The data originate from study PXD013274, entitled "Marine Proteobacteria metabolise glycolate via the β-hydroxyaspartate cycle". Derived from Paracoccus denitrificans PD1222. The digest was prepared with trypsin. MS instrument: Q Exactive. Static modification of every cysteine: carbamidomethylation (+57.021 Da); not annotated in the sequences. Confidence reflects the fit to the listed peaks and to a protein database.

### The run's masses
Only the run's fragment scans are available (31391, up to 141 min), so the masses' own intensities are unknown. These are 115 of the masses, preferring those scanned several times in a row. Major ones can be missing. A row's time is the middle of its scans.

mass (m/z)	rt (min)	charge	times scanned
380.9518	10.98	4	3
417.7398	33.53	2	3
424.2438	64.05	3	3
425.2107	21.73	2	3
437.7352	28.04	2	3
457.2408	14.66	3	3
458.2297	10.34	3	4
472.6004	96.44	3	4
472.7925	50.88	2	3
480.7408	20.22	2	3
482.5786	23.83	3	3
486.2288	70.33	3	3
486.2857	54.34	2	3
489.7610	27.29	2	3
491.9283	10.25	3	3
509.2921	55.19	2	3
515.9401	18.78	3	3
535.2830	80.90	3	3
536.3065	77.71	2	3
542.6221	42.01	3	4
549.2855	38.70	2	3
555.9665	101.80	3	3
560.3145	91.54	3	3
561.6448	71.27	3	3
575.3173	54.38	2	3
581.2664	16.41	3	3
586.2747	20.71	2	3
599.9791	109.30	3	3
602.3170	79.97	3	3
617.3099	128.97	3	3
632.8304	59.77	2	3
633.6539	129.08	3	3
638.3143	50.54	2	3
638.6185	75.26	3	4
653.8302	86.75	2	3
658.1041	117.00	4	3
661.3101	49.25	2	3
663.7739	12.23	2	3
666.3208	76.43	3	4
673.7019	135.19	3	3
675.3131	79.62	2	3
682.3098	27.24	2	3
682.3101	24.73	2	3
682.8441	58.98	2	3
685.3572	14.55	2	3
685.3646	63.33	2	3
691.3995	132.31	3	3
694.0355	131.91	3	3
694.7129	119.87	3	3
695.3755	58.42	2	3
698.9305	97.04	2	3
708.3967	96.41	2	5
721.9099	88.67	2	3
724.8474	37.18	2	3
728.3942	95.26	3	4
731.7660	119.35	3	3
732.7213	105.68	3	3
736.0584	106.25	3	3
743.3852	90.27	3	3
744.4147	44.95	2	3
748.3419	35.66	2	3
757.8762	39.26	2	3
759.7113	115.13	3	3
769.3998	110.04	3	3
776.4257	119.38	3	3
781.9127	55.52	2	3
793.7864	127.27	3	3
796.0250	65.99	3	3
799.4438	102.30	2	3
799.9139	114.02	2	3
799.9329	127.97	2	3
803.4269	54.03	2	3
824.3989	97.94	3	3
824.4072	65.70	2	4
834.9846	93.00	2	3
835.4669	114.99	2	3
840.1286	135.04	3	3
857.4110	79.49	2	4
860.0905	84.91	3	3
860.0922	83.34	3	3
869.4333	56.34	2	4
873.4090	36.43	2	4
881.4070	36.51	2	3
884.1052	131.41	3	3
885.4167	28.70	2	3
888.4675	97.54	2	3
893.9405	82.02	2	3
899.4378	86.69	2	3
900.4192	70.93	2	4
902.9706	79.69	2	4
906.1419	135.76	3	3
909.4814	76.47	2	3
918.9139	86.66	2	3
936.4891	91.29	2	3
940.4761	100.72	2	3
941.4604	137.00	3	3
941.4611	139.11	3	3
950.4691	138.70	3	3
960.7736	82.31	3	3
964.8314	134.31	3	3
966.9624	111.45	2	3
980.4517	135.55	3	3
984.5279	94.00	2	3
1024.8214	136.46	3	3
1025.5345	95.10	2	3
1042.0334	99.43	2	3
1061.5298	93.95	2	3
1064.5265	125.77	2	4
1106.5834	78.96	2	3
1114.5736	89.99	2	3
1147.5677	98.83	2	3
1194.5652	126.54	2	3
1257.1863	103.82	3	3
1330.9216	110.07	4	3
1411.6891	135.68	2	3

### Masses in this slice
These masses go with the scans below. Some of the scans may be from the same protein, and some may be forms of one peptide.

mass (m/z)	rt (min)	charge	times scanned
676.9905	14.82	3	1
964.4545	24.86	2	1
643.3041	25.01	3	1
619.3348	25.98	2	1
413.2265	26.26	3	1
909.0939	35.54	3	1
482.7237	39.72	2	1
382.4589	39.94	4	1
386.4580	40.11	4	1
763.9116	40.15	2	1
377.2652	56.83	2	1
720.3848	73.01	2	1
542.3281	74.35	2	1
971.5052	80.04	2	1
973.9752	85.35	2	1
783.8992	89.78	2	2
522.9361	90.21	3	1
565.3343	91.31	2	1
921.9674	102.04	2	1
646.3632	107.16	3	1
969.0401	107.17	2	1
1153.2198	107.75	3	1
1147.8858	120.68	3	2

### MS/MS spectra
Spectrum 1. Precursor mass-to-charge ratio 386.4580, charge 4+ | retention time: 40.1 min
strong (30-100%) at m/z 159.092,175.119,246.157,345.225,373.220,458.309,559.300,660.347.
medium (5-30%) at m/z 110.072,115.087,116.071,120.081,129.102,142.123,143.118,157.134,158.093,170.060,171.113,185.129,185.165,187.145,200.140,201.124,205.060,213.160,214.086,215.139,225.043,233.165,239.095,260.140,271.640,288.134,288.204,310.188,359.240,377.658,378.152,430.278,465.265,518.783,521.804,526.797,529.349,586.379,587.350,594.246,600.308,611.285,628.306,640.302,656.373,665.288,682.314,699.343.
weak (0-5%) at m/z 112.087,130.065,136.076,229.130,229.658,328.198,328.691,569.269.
Peptide matches:
1. VIFM[Oxidation]HKDPEALAR	99%
From: Probable cytosol aminopeptidase (pepA, A1B0H0)
Interpreted peaks:
ion	m/z
imm(H)	110.072
imm(R-NH3)	112.087
imm(F)	120.081
y1-NH3	158.093
y1	175.119
a2	185.165
b2	213.160
y2-NH3	229.130
y2	246.157
y6 2+	328.691
y3	359.240
y4	430.278
y9 2+	518.783
y6	656.373

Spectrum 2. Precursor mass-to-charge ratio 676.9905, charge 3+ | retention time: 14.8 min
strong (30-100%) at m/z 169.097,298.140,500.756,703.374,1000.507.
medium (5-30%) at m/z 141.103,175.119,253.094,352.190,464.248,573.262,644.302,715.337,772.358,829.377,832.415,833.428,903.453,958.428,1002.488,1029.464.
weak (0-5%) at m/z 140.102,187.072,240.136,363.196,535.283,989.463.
Peptide matches:
1. KSDNGAAAGGEAPAEPAATTSR	99%
From: Probable cytosol aminopeptidase (pepA, A1B0H0)
Interpreted peaks:
ion	m/z
AP-CO internal	141.103
AP internal	169.097
y1	175.119
GE internal	187.072
APA internal	240.136
EAP internal	298.140
y7 2+	352.190
y3	363.196
y4	464.248
y10 2+	500.756
y5	535.283
b6	573.262
b7	644.302
y7	703.374
b8	715.337
b9	772.358
b10	829.377
y8	832.415
y9	903.453
b11	958.428
y10	1000.507
b12	1029.464

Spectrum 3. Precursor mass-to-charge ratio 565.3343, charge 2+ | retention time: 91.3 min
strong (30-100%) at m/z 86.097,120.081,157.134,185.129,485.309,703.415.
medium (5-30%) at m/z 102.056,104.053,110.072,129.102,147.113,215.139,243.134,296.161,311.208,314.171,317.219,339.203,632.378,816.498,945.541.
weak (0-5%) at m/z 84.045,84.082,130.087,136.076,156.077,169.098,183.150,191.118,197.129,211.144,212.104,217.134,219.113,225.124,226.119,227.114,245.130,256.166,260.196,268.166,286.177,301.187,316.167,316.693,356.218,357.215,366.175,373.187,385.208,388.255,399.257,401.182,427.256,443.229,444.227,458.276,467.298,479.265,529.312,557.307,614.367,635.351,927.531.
Peptide matches:
1. ALELAFPAGLK	99%
From: Probable cytosol aminopeptidase (pepA, A1B0H0)
Interpreted peaks:
ion	m/z
imm(E-H2O)	84.045
imm(K-NH3)	84.082
imm(L/I)	86.097
imm(E)	102.056
imm(F)	120.081
y1-H2O	129.102
y1-NH3	130.087
y1	147.113
a2	157.134
PA internal	169.098
b2	185.129
AF-CO internal	191.118
LE-CO internal	215.139
FP-CO internal	217.134
AF internal	219.113
LE-H2O internal	225.124
PAG internal	226.119
LE internal	243.134
FP internal	245.130
y2	260.196
a3	286.177
b3-H2O	296.161
b3	314.171
AFP internal	316.167
y6 2+	316.693
y3	317.219
PAGL internal	339.203
LEL internal	356.218
FPAG internal	373.187
y4	388.255
b4	427.256
y5	485.309
y6	632.378
y7	703.415
y8	816.498
y9-H2O	927.531
y9	945.541

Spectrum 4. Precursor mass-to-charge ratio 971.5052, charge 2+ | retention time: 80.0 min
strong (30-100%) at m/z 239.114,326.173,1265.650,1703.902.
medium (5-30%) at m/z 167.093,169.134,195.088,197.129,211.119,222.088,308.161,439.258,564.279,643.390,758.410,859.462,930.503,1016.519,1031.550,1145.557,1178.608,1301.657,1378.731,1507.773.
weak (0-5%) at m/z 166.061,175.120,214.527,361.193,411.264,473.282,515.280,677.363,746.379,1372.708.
Peptide matches:
1. THPVEISFTATDVAGLAGR	99%
From: Probable cytosol aminopeptidase (pepA, A1B0H0)
Interpreted peaks:
ion	m/z
PV-CO internal	169.134
y1	175.120
PV internal	197.129
a2	211.119
b2	239.114
PVE-H2O internal	308.161
PVE internal	326.173
PVEI internal	439.258
y5	473.282
b5	564.279
y7	643.390
b6	677.363
b7-H2O	746.379
y8	758.410
y9	859.462
y10	930.503
y11	1031.550
y12	1178.608
y13	1265.650
y14	1378.731
y15	1507.773
y17	1703.902

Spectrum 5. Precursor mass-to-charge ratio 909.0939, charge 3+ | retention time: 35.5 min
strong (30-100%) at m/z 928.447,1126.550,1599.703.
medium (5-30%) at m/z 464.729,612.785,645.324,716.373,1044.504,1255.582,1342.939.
Peptide matches:
1. TGAPEDARLSDAAGGTEPTPDAGSGATPR	60%
2. none of these	40%
From: Probable cytosol aminopeptidase (pepA, A1B0H0), if the peptide is right
Interpreted peaks:
ion	m/z
y10 2+	464.729
y7	645.324
y8	716.373
y10	928.447
y12	1126.550
b13	1255.582
b17	1599.703

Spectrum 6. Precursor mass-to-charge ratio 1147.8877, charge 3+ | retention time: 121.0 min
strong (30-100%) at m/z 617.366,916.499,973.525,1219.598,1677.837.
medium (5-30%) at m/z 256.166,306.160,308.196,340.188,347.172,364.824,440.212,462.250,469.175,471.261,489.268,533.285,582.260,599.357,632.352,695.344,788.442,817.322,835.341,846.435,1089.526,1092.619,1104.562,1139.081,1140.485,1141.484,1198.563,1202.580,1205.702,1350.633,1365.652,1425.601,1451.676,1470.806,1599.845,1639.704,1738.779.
Peptide matches:
1. GVVFDTGGISIKPAAGMEEMTMDMGGAGVVAGVMR	90%
From: Probable cytosol aminopeptidase (pepA, A1B0H0)
Interpreted peaks:
ion	m/z
b3	256.166
y2	306.160
y4	462.250
y5	533.285
y6	632.352
y8	788.442
b9	846.435
y10	916.499
y11	973.525
y12	1104.562
y24 2+	1198.563
y13-NH3	1202.580
y13	1219.598
y14	1350.633
y15	1451.676
b16	1470.806

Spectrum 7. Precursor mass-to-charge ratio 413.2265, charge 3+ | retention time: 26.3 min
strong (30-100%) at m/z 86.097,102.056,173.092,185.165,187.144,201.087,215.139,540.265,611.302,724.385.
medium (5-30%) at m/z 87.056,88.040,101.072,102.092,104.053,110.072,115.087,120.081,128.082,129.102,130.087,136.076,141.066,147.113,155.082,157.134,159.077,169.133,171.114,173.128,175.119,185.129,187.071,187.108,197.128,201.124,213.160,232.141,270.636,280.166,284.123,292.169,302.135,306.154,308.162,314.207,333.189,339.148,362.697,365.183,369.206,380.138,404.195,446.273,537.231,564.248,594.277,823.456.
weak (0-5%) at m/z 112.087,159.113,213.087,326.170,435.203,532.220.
Peptide matches:
1. AETLVLAGNHGR	99%
From: Probable cytosol aminopeptidase (pepA, A1B0H0)
Interpreted peaks:
ion	m/z
imm(L/I)	86.097
imm(N)	87.056
imm(E)	102.056
imm(H)	110.072
imm(R-NH3)	112.087
LA-CO internal	157.134
a2	173.092
y1	175.119
LA internal	185.129
LV-CO internal	185.165
TL-CO internal	187.144
TL-H2O internal	197.128
b2	201.087
LV internal	213.160
TL internal	215.139
y2	232.141
y5 2+	270.636
b3-H2O	284.123
b3	302.135
y6 2+	306.154
TLV internal	314.207
y7 2+	362.697
y5	540.265
y6-NH3	594.277
y6	611.302
y7	724.385
y8	823.456

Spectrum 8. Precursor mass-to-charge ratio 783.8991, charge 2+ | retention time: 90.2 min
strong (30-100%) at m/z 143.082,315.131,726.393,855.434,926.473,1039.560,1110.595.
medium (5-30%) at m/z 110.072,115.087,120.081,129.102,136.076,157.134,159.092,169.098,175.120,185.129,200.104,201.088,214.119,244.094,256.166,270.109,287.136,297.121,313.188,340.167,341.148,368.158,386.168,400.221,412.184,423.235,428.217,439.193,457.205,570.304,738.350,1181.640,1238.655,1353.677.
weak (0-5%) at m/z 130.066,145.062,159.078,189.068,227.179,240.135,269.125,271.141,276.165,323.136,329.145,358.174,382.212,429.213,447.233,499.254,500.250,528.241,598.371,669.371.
Peptide matches:
1. AAADGAALAEGVFFTR	99%
From: Probable cytosol aminopeptidase (pepA, A1B0H0)
Interpreted peaks:
ion	m/z
a2	115.087
imm(F)	120.081
b2	143.082
AL-CO internal	157.134
y1	175.120
AL internal	185.129
GAA internal	200.104
AE internal	201.088
b3	214.119
ADG internal	244.094
AAL internal	256.166
y2	276.165
GAAL internal	313.188
AADG internal	315.131
b4	329.145
a5	358.174
b5-H2O	368.158
b5	386.168
y3	423.235
a6	429.213
b6-H2O	439.193
b6	457.205
a7	500.250
b7	528.241
y4	570.304
y5	669.371
y6	726.393
y7	855.434
y8	926.473
y9	1039.560
y10	1110.595
y11	1181.640
y12	1238.655
y13	1353.677

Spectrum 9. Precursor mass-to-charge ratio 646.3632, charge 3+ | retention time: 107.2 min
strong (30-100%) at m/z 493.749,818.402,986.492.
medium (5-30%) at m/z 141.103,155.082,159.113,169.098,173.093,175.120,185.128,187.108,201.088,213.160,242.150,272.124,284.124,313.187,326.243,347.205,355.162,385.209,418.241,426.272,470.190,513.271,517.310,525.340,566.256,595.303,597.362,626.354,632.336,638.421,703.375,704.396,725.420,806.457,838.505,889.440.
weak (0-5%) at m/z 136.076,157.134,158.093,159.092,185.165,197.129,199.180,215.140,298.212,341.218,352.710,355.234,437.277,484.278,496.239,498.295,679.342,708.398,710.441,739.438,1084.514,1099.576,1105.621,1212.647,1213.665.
Peptide matches:
1. AEALQLVLLPADADVATAR	99%
From: Probable cytosol aminopeptidase (pepA, A1B0H0)
Interpreted peaks:
ion	m/z
PA-CO internal	141.103
AL-CO internal	157.134
y1-NH3	158.093
PA internal	169.098
a2	173.093
y1	175.120
AL internal	185.128
LV-CO internal	185.165
b2	201.088
LV internal	213.160
LQ internal	242.150
b3	272.124
PAD internal	284.124
ALQ internal	313.187
LVL internal	326.243
QLV internal	341.218
y3	347.205
PADA internal	355.162
LQL internal	355.234
b4	385.209
y4	418.241
ALQL internal	426.272
PADAD internal	470.190
y10 2+	493.749
b5-NH3	496.239
b5	513.271
y5	517.310
b6	626.354
y6	632.336
y7	703.375
y14-NH3 2+	704.396
b7-NH3	708.398
b7	725.420
y8	818.402
b8	838.505
y9	889.440
y10	986.492
y11	1099.576

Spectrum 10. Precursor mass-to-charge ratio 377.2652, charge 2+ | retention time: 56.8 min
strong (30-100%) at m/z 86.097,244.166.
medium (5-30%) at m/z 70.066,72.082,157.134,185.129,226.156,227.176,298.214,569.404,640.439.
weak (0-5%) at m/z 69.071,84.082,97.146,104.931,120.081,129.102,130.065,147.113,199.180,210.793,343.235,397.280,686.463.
Peptide matches:
1. IAILVPK	99%
From: Probable cytosol aminopeptidase (pepA, A1B0H0)
Interpreted peaks:
ion	m/z
imm(P)	70.066
imm(V)	72.082
imm(K-NH3)	84.082
imm(L/I)	86.097
y1-H2O	129.102
y1	147.113
a2	157.134
b2	185.129
IL-CO internal	199.180
y2-H2O	226.156
IL internal	227.176
y2	244.166
b3	298.214
y3	343.235
AILV internal	397.280
y5	569.404
y6	640.439

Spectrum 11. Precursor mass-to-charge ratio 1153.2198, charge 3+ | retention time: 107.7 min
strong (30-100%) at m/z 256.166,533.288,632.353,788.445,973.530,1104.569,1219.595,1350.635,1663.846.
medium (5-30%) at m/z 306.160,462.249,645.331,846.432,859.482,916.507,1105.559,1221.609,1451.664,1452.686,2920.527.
Relative to scan 6, the neutral mass is about 16.00 Da heavier. Recurring here: that scan's y5, y6, y8, y10, y11, y12, y13 and y14.
Peptide matches:
1. GVVFDTGGISIKPAAGM[Oxidation]EEMTMDMGGAGVVAGVMR	50%
2. GVVFDTGGISIKPSAGMEEMTMDMGGAGVVAGVMR	40%
More than one sequence is compatible with the scan.
From: Probable cytosol aminopeptidase (pepA, A1B0H0), if the peptide is right
Interpreted peaks (top candidate):
ion	m/z
b3	256.166
y2	306.160
y4	462.249
y5	533.288
y6	632.353
y8	788.445
b9	846.432
y9	859.482
y10	916.507
y11	973.530
y12	1104.569
y13	1219.595
y14	1350.635

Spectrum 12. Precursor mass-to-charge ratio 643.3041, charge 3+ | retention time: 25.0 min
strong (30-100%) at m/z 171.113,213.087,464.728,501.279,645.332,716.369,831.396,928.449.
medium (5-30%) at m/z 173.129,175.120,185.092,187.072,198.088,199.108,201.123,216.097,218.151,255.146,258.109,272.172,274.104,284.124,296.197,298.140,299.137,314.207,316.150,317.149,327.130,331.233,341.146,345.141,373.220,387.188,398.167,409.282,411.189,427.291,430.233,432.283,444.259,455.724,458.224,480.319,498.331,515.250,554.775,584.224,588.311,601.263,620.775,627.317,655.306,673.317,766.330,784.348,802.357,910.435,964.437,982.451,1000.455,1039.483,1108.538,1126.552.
Peptide matches:
1. LSDAAGGTEPTPDAGSGATPR	99%
From: Probable cytosol aminopeptidase (pepA, A1B0H0)
Interpreted peaks:
ion	m/z
PT-CO internal	171.113
a2	173.129
y1	175.120
PD-CO internal	185.092
DA internal	187.072
GGT-H2O internal	198.088
PT internal	199.108
b2	201.123
PD internal	213.087
GGT internal	216.097
y2-NH3	255.146
DAA internal	258.109
y2	272.172
SDA internal	274.104
PDA internal	284.124
b3-H2O	298.140
b3	316.150
PDAG internal	341.146
SDAA internal	345.141
y3	373.220
b4	387.188
PTPD internal	411.189
a5	430.233
y4	444.259
y10-H2O 2+	455.724
b5	458.224
y10 2+	464.728
y5	501.279
b6	515.250
y12-H2O 2+	554.775
y6	588.311
y7-H2O	627.317
y7	645.332
b8-H2O	655.306
b8	673.317
y8	716.369
b9-H2O	784.348
b9	802.357
y9	831.396
y10-H2O	910.435
y10	928.449
b11-H2O	982.451
b11	1000.455
y12-H2O	1108.538
y12	1126.552

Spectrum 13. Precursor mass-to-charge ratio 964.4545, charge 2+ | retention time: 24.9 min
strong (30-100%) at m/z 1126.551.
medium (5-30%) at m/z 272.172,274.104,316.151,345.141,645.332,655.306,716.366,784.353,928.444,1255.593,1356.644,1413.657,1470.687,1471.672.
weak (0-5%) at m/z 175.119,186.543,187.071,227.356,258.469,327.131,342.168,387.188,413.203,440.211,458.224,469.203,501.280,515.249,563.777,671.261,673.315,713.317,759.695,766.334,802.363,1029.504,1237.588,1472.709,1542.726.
Same neutral mass as scan 12, at another charge and at about the same time. Shared peaks include that scan's b9, y1, y2, y5, y7, y8, y10 and y12.
Peptide matches:
1. LSDAAGGTEPTPDAGSGATPR	99%
From: Probable cytosol aminopeptidase (pepA, A1B0H0)
Interpreted peaks:
ion	m/z
y1	175.119
DA internal	187.071
y2	272.172
SDA internal	274.104
b3	316.151
SDAA internal	345.141
b4	387.188
b5-H2O	440.211
b5	458.224
y5	501.280
b6	515.249
y12 2+	563.777
y7	645.332
b8-H2O	655.306
b8	673.315
y8	716.366
b9-H2O	784.353
b9	802.363
y10	928.444
y11	1029.504
y12	1126.551
y13-H2O	1237.588
y13	1255.593
y14	1356.644
y15	1413.657
y16	1470.687

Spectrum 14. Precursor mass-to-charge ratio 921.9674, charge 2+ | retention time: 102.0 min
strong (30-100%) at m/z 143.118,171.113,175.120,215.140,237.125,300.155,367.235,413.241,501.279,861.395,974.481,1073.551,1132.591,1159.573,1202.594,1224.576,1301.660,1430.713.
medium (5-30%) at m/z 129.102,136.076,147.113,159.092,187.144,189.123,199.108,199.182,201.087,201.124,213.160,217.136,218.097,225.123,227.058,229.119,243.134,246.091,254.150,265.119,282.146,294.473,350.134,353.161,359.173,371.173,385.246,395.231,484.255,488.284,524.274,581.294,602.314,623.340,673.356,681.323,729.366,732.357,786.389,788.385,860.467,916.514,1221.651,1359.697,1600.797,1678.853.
Peptide matches:
1. ELGLEVEVLEEDELAR	99%
From: Probable cytosol aminopeptidase (pepA, A1B0H0)
Interpreted peaks:
ion	m/z
LG-CO internal	143.118
LG internal	171.113
y1	175.120
EV-CO internal	201.124
VL internal	213.160
a2	215.140
b2-H2O	225.123
EV internal	229.119
b2	243.134
b3-H2O	282.146
b3	300.155
a4	385.246
b4-H2O	395.231
b4	413.241
y4	488.284
b5-H2O	524.274
b6-H2O	623.340
y6	732.357
y7	861.395
y8	974.481
y9	1073.551
y10	1202.594
y11	1301.660
y12	1430.713
y14	1600.797

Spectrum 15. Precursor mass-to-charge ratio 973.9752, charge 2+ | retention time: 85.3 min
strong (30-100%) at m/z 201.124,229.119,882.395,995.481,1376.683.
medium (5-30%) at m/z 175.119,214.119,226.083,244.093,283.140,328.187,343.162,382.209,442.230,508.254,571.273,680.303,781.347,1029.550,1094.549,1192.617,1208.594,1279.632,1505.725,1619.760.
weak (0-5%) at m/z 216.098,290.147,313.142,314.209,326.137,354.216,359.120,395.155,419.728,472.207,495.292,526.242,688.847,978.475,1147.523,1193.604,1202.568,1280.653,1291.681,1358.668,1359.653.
Peptide matches:
1. DLVNEPANVLTTGDFADR	99%
From: Probable cytosol aminopeptidase (pepA, A1B0H0)
Interpreted peaks:
ion	m/z
y1	175.119
a2	201.124
VN internal	214.119
NE-CO internal	216.098
NE-H2O internal	226.083
b2	229.119
NE internal	244.093
PAN internal	283.140
y2	290.147
VLT internal	314.209
b3	328.187
VNE internal	343.162
PANV internal	382.209
b4	442.230
PANVL internal	495.292
y4	508.254
b5	571.273
y6	680.303
y13 2+	688.847
y7	781.347
y8	882.395
y9	995.481
y10	1094.549
y11	1208.594
y12	1279.632
y13-H2O	1358.668
y13-NH3	1359.653
y13	1376.683
y14	1505.725
y15	1619.760

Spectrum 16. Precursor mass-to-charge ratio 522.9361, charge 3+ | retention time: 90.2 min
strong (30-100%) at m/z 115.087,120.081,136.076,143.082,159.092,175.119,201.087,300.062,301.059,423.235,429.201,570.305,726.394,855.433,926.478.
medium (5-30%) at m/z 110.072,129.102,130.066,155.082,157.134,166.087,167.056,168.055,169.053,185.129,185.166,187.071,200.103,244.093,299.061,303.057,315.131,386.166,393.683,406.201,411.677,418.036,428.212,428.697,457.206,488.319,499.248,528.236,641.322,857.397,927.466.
The same neutral mass as scan 8, at another charge and at about the same time. The peaks in common include that scan's b6, b7, y1, y3, y4, y6, y7 and y8.
Peptide matches:
1. AAADGAALAEGVFFTR	99%
From: Probable cytosol aminopeptidase (pepA, A1B0H0)
Interpreted peaks:
ion	m/z
a2	115.087
imm(F)	120.081
b2	143.082
AL-CO internal	157.134
y1	175.119
AL internal	185.129
AD internal	187.071
GAA internal	200.103
AE internal	201.087
ADG internal	244.093
AADG internal	315.131
b5	386.166
y3	423.235
b6	457.206
b7	528.236
y4	570.305
b8	641.322
y6	726.394
y7	855.433
y8	926.478

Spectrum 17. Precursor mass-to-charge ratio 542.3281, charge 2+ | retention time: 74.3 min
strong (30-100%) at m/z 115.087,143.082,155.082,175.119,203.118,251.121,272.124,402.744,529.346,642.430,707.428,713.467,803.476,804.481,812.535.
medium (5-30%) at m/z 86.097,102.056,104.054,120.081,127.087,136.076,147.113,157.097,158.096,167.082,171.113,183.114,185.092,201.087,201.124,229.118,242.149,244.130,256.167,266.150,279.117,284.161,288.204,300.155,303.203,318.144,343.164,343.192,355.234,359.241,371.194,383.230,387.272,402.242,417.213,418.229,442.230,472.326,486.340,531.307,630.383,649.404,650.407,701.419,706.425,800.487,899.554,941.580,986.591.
Peptide matches:
1. AAEVALGLALR	99%
From: Probable cytosol aminopeptidase (pepA, A1B0H0)
Interpreted peaks:
ion	m/z
imm(L/I)	86.097
imm(E)	102.056
a2	115.087
b2	143.082
y1	175.119
ALG internal	242.149
a3	244.130
b3	272.124
y2	288.204
AEV internal	300.155
ALGL internal	355.234
y3	359.241
b4	371.194
b5	442.230
y4	472.326
y5	529.346
y6	642.430
y7	713.467
y8	812.535
y9	941.580

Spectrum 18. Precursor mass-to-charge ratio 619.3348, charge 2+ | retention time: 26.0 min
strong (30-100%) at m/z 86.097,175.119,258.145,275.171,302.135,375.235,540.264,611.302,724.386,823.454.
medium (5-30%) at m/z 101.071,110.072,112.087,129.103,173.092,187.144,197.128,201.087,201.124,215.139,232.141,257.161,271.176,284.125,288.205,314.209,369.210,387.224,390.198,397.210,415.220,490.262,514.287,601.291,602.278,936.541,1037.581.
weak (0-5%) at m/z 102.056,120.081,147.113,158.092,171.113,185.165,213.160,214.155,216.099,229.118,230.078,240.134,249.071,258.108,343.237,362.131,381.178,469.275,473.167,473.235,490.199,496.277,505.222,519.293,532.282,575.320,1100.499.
Same neutral mass as scan 7, at another charge and at about the same time. The peaks in common include that scan's b2, b3, y1, y2, y5, y6, y7 and y8.
Peptide matches:
1. AETLVLAGNHGR	99%
From: Probable cytosol aminopeptidase (pepA, A1B0H0)
Interpreted peaks:
ion	m/z
imm(L/I)	86.097
imm(E)	102.056
imm(H)	110.072
imm(R-NH3)	112.087
y1-NH3	158.092
a2	173.092
y1	175.119
LV-CO internal	185.165
TL-CO internal	187.144
TL-H2O internal	197.128
b2	201.087
LV internal	213.160
TL internal	215.139
y2	232.141
b3-H2O	284.125
b3	302.135
TLV internal	314.209
a4	387.224
b4-H2O	397.210
b4	415.220
b5-H2O	496.277
b5	514.287
y10 2+	519.293
b11 2+	532.282
y5	540.264
y6	611.302
y7	724.386
y8	823.454
y9	936.541
y10	1037.581

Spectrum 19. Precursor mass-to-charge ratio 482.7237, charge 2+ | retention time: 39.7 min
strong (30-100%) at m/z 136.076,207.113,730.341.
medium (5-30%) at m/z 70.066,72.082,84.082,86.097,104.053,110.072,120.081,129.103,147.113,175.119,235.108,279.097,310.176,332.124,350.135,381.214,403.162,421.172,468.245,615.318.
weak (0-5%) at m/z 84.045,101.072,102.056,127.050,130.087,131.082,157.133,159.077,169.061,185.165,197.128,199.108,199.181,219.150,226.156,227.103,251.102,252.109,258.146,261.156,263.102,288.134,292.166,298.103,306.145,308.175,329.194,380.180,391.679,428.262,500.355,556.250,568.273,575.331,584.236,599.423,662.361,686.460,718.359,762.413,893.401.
Peptide matches:
1. AYDFSAYK	99%
From: Probable cytosol aminopeptidase (pepA, A1B0H0)
Interpreted peaks:
ion	m/z
imm(K-NH3)	84.082
imm(F)	120.081
y1-H2O	129.103
y1-NH3	130.087
SA-CO internal	131.082
imm(Y)	136.076
y1	147.113
SA internal	159.077
a2	207.113
b2	235.108
YD-CO internal	251.102
DF internal	263.102
YD internal	279.097
FSA-H2O internal	288.134
y2-H2O	292.166
FSA internal	306.145
y2	310.176
b3-H2O	332.124
b3	350.135
y3	381.214
DFSA internal	421.172
y4	468.245
b5	584.236
y5	615.318
y6	730.341
y7	893.401

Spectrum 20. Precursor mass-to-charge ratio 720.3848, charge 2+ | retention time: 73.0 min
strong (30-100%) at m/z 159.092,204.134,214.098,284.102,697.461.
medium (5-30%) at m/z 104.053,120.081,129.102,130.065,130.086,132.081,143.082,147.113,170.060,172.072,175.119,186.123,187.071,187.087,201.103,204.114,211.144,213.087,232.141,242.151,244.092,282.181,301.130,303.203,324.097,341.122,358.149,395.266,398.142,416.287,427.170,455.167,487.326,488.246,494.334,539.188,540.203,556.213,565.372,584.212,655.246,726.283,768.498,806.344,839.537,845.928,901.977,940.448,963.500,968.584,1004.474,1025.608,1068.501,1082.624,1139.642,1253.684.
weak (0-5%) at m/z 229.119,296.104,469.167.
Peptide matches:
1. WNGGGEAAPLALVGK	99%
From: Probable cytosol aminopeptidase (pepA, A1B0H0)
Interpreted peaks:
ion	m/z
y1-H2O	129.102
y1-NH3	130.086
AA internal	143.082
y1	147.113
imm(W)	159.092
NG internal	172.072
y2-H2O	186.123
GE internal	187.071
y2	204.134
PL internal	211.144
GGE internal	244.092
APL internal	282.181
b2-NH3	284.102
b2	301.130
y3	303.203
b3-NH3	341.122
b3	358.149
PLAL internal	395.266
b4-NH3	398.142
y4	416.287
b5-NH3	455.167
y5	487.326
PLALV internal	494.334
b6-NH3	584.212
b7-NH3	655.246
y7	697.461
b8-NH3	726.283
y8	768.498
y9	839.537
y10	968.584
y11	1025.608
y12	1082.624
y13	1139.642
y14	1253.684

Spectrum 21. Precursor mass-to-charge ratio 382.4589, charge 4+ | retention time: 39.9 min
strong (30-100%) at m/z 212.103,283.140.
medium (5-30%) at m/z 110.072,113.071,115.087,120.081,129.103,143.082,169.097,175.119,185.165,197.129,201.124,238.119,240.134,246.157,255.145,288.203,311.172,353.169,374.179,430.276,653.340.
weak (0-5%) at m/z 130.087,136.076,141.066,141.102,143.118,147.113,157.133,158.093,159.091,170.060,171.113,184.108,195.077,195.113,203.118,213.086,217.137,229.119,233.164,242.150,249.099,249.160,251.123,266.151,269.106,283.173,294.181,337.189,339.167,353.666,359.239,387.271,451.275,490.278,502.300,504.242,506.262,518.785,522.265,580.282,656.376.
Against scan 1, the neutral mass is about 16.00 Da lighter. Shared peaks include that scan's y1, y2, y3, y4, y6 and y9 2+.
Peptide matches:
1. VIFMHKDPEALAR	90%
From: Probable cytosol aminopeptidase (pepA, A1B0H0)
Interpreted peaks:
ion	m/z
imm(H)	110.072
imm(F)	120.081
y1-NH3	158.093
y1	175.119
a2	185.165
y2	246.157
y3	359.239
y4	430.276
y9 2+	518.785
y6	656.376

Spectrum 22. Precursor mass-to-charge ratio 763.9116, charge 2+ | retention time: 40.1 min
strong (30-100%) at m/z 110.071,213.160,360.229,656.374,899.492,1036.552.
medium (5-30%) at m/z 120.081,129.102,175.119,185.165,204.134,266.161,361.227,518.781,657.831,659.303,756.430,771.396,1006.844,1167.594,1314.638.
The same neutral mass as scan 21, at another charge and at about the same time. The peaks in common include scan 21's y1, y6 and y9 2+.
Peptide matches:
1. VIFMHKDPEALAR	99%
From: Probable cytosol aminopeptidase (pepA, A1B0H0)
Interpreted peaks:
ion	m/z
imm(H)	110.071
imm(F)	120.081
y1	175.119
a2	185.165
b2	213.160
HK internal	266.161
b3	360.229
y9 2+	518.781
y6	656.374
y11 2+	657.831
b6	756.430
y7	771.396
y8	899.492
y9	1036.552
y10	1167.594

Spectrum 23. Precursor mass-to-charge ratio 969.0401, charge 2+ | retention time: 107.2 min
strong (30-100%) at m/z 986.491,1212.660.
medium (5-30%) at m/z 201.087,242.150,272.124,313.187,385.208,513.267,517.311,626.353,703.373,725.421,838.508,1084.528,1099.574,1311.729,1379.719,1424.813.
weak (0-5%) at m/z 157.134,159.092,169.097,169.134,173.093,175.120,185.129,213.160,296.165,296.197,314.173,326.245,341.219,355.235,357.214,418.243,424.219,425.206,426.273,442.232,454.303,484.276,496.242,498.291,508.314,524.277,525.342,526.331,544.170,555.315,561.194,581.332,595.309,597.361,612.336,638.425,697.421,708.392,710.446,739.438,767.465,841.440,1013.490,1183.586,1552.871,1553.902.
The same neutral mass as scan 9, at another charge and at about the same time. Recurring here: scan 9's b7, b8, y1, y4, y5, y7, y10 and y11.
Peptide matches:
1. AEALQLVLLPADADVATAR	99%
From: Probable cytosol aminopeptidase (pepA, A1B0H0)
Interpreted peaks:
ion	m/z
AL-CO internal	157.134
PA internal	169.097
a2	173.093
y1	175.120
AL internal	185.129
b2	201.087
LV internal	213.160
LQ internal	242.150
b3	272.124
ALQ internal	313.187
EAL internal	314.173
LVL internal	326.245
QLV internal	341.219
LQL internal	355.235
a4	357.214
b4	385.208
y4	418.243
ALQL internal	426.273
EALQ internal	442.232
LQLV internal	454.303
b5-NH3	496.242
b5	513.267
y5	517.311
b6	626.353
a7	697.421
y7	703.373
b7-NH3	708.392
b7	725.421
b8	838.508
y10	986.491
y11	1099.574
y12	1212.660
y13	1311.729
y14	1424.813
y15	1552.871

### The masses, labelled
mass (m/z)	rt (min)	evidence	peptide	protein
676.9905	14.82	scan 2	KSDNGAAAGGEAPAEPAATTSR	pepA
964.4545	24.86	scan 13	LSDAAGGTEPTPDAGSGATPR	pepA
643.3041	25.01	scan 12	LSDAAGGTEPTPDAGSGATPR	pepA
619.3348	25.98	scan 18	AETLVLAGNHGR	pepA
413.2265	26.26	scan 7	AETLVLAGNHGR	pepA
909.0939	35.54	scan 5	TGAPEDARLSDAAGGTEPTPDAGSGATPR (uncertain)	pepA, if the peptide is right
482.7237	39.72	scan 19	AYDFSAYK	pepA
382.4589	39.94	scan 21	VIFMHKDPEALAR	pepA
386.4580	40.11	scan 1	VIFM[Oxidation]HKDPEALAR	pepA
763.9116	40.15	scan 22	VIFMHKDPEALAR	pepA
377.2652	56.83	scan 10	IAILVPK	pepA
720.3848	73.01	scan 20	WNGGGEAAPLALVGK	pepA
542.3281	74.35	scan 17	AAEVALGLALR	pepA
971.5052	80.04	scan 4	THPVEISFTATDVAGLAGR	pepA
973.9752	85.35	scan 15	DLVNEPANVLTTGDFADR	pepA
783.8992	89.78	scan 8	AAADGAALAEGVFFTR	pepA
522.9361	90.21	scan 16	AAADGAALAEGVFFTR	pepA
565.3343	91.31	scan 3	ALELAFPAGLK	pepA
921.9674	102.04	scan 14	ELGLEVEVLEEDELAR	pepA
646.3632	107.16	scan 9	AEALQLVLLPADADVATAR	pepA
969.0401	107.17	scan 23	AEALQLVLLPADADVATAR	pepA
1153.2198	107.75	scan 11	GVVFDTGGISIKPAAGM[Oxidation]EEMTMDMGGAGVVAGVMR (uncertain)	pepA, if the peptide is right
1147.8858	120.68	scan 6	GVVFDTGGISIKPAAGMEEMTMDMGGAGVVAGVMR	pepA

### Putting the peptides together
- Scans 1, 2, 3, 4, 6, 7, 8, 9, 10, 12, 13, 14, 15, 16, 17, 18, 19, 20, 21, 22 and 23: 15 peptides of Probable cytosol aminopeptidase (pepA, A1B0H0). These scans cover residues 2-20, 24-30, 63-92, 105-135, 138-159, 168-188, 191-237, 243-258 and 282-331 of its 533 residues. Scans 5 and 11 may belong here too.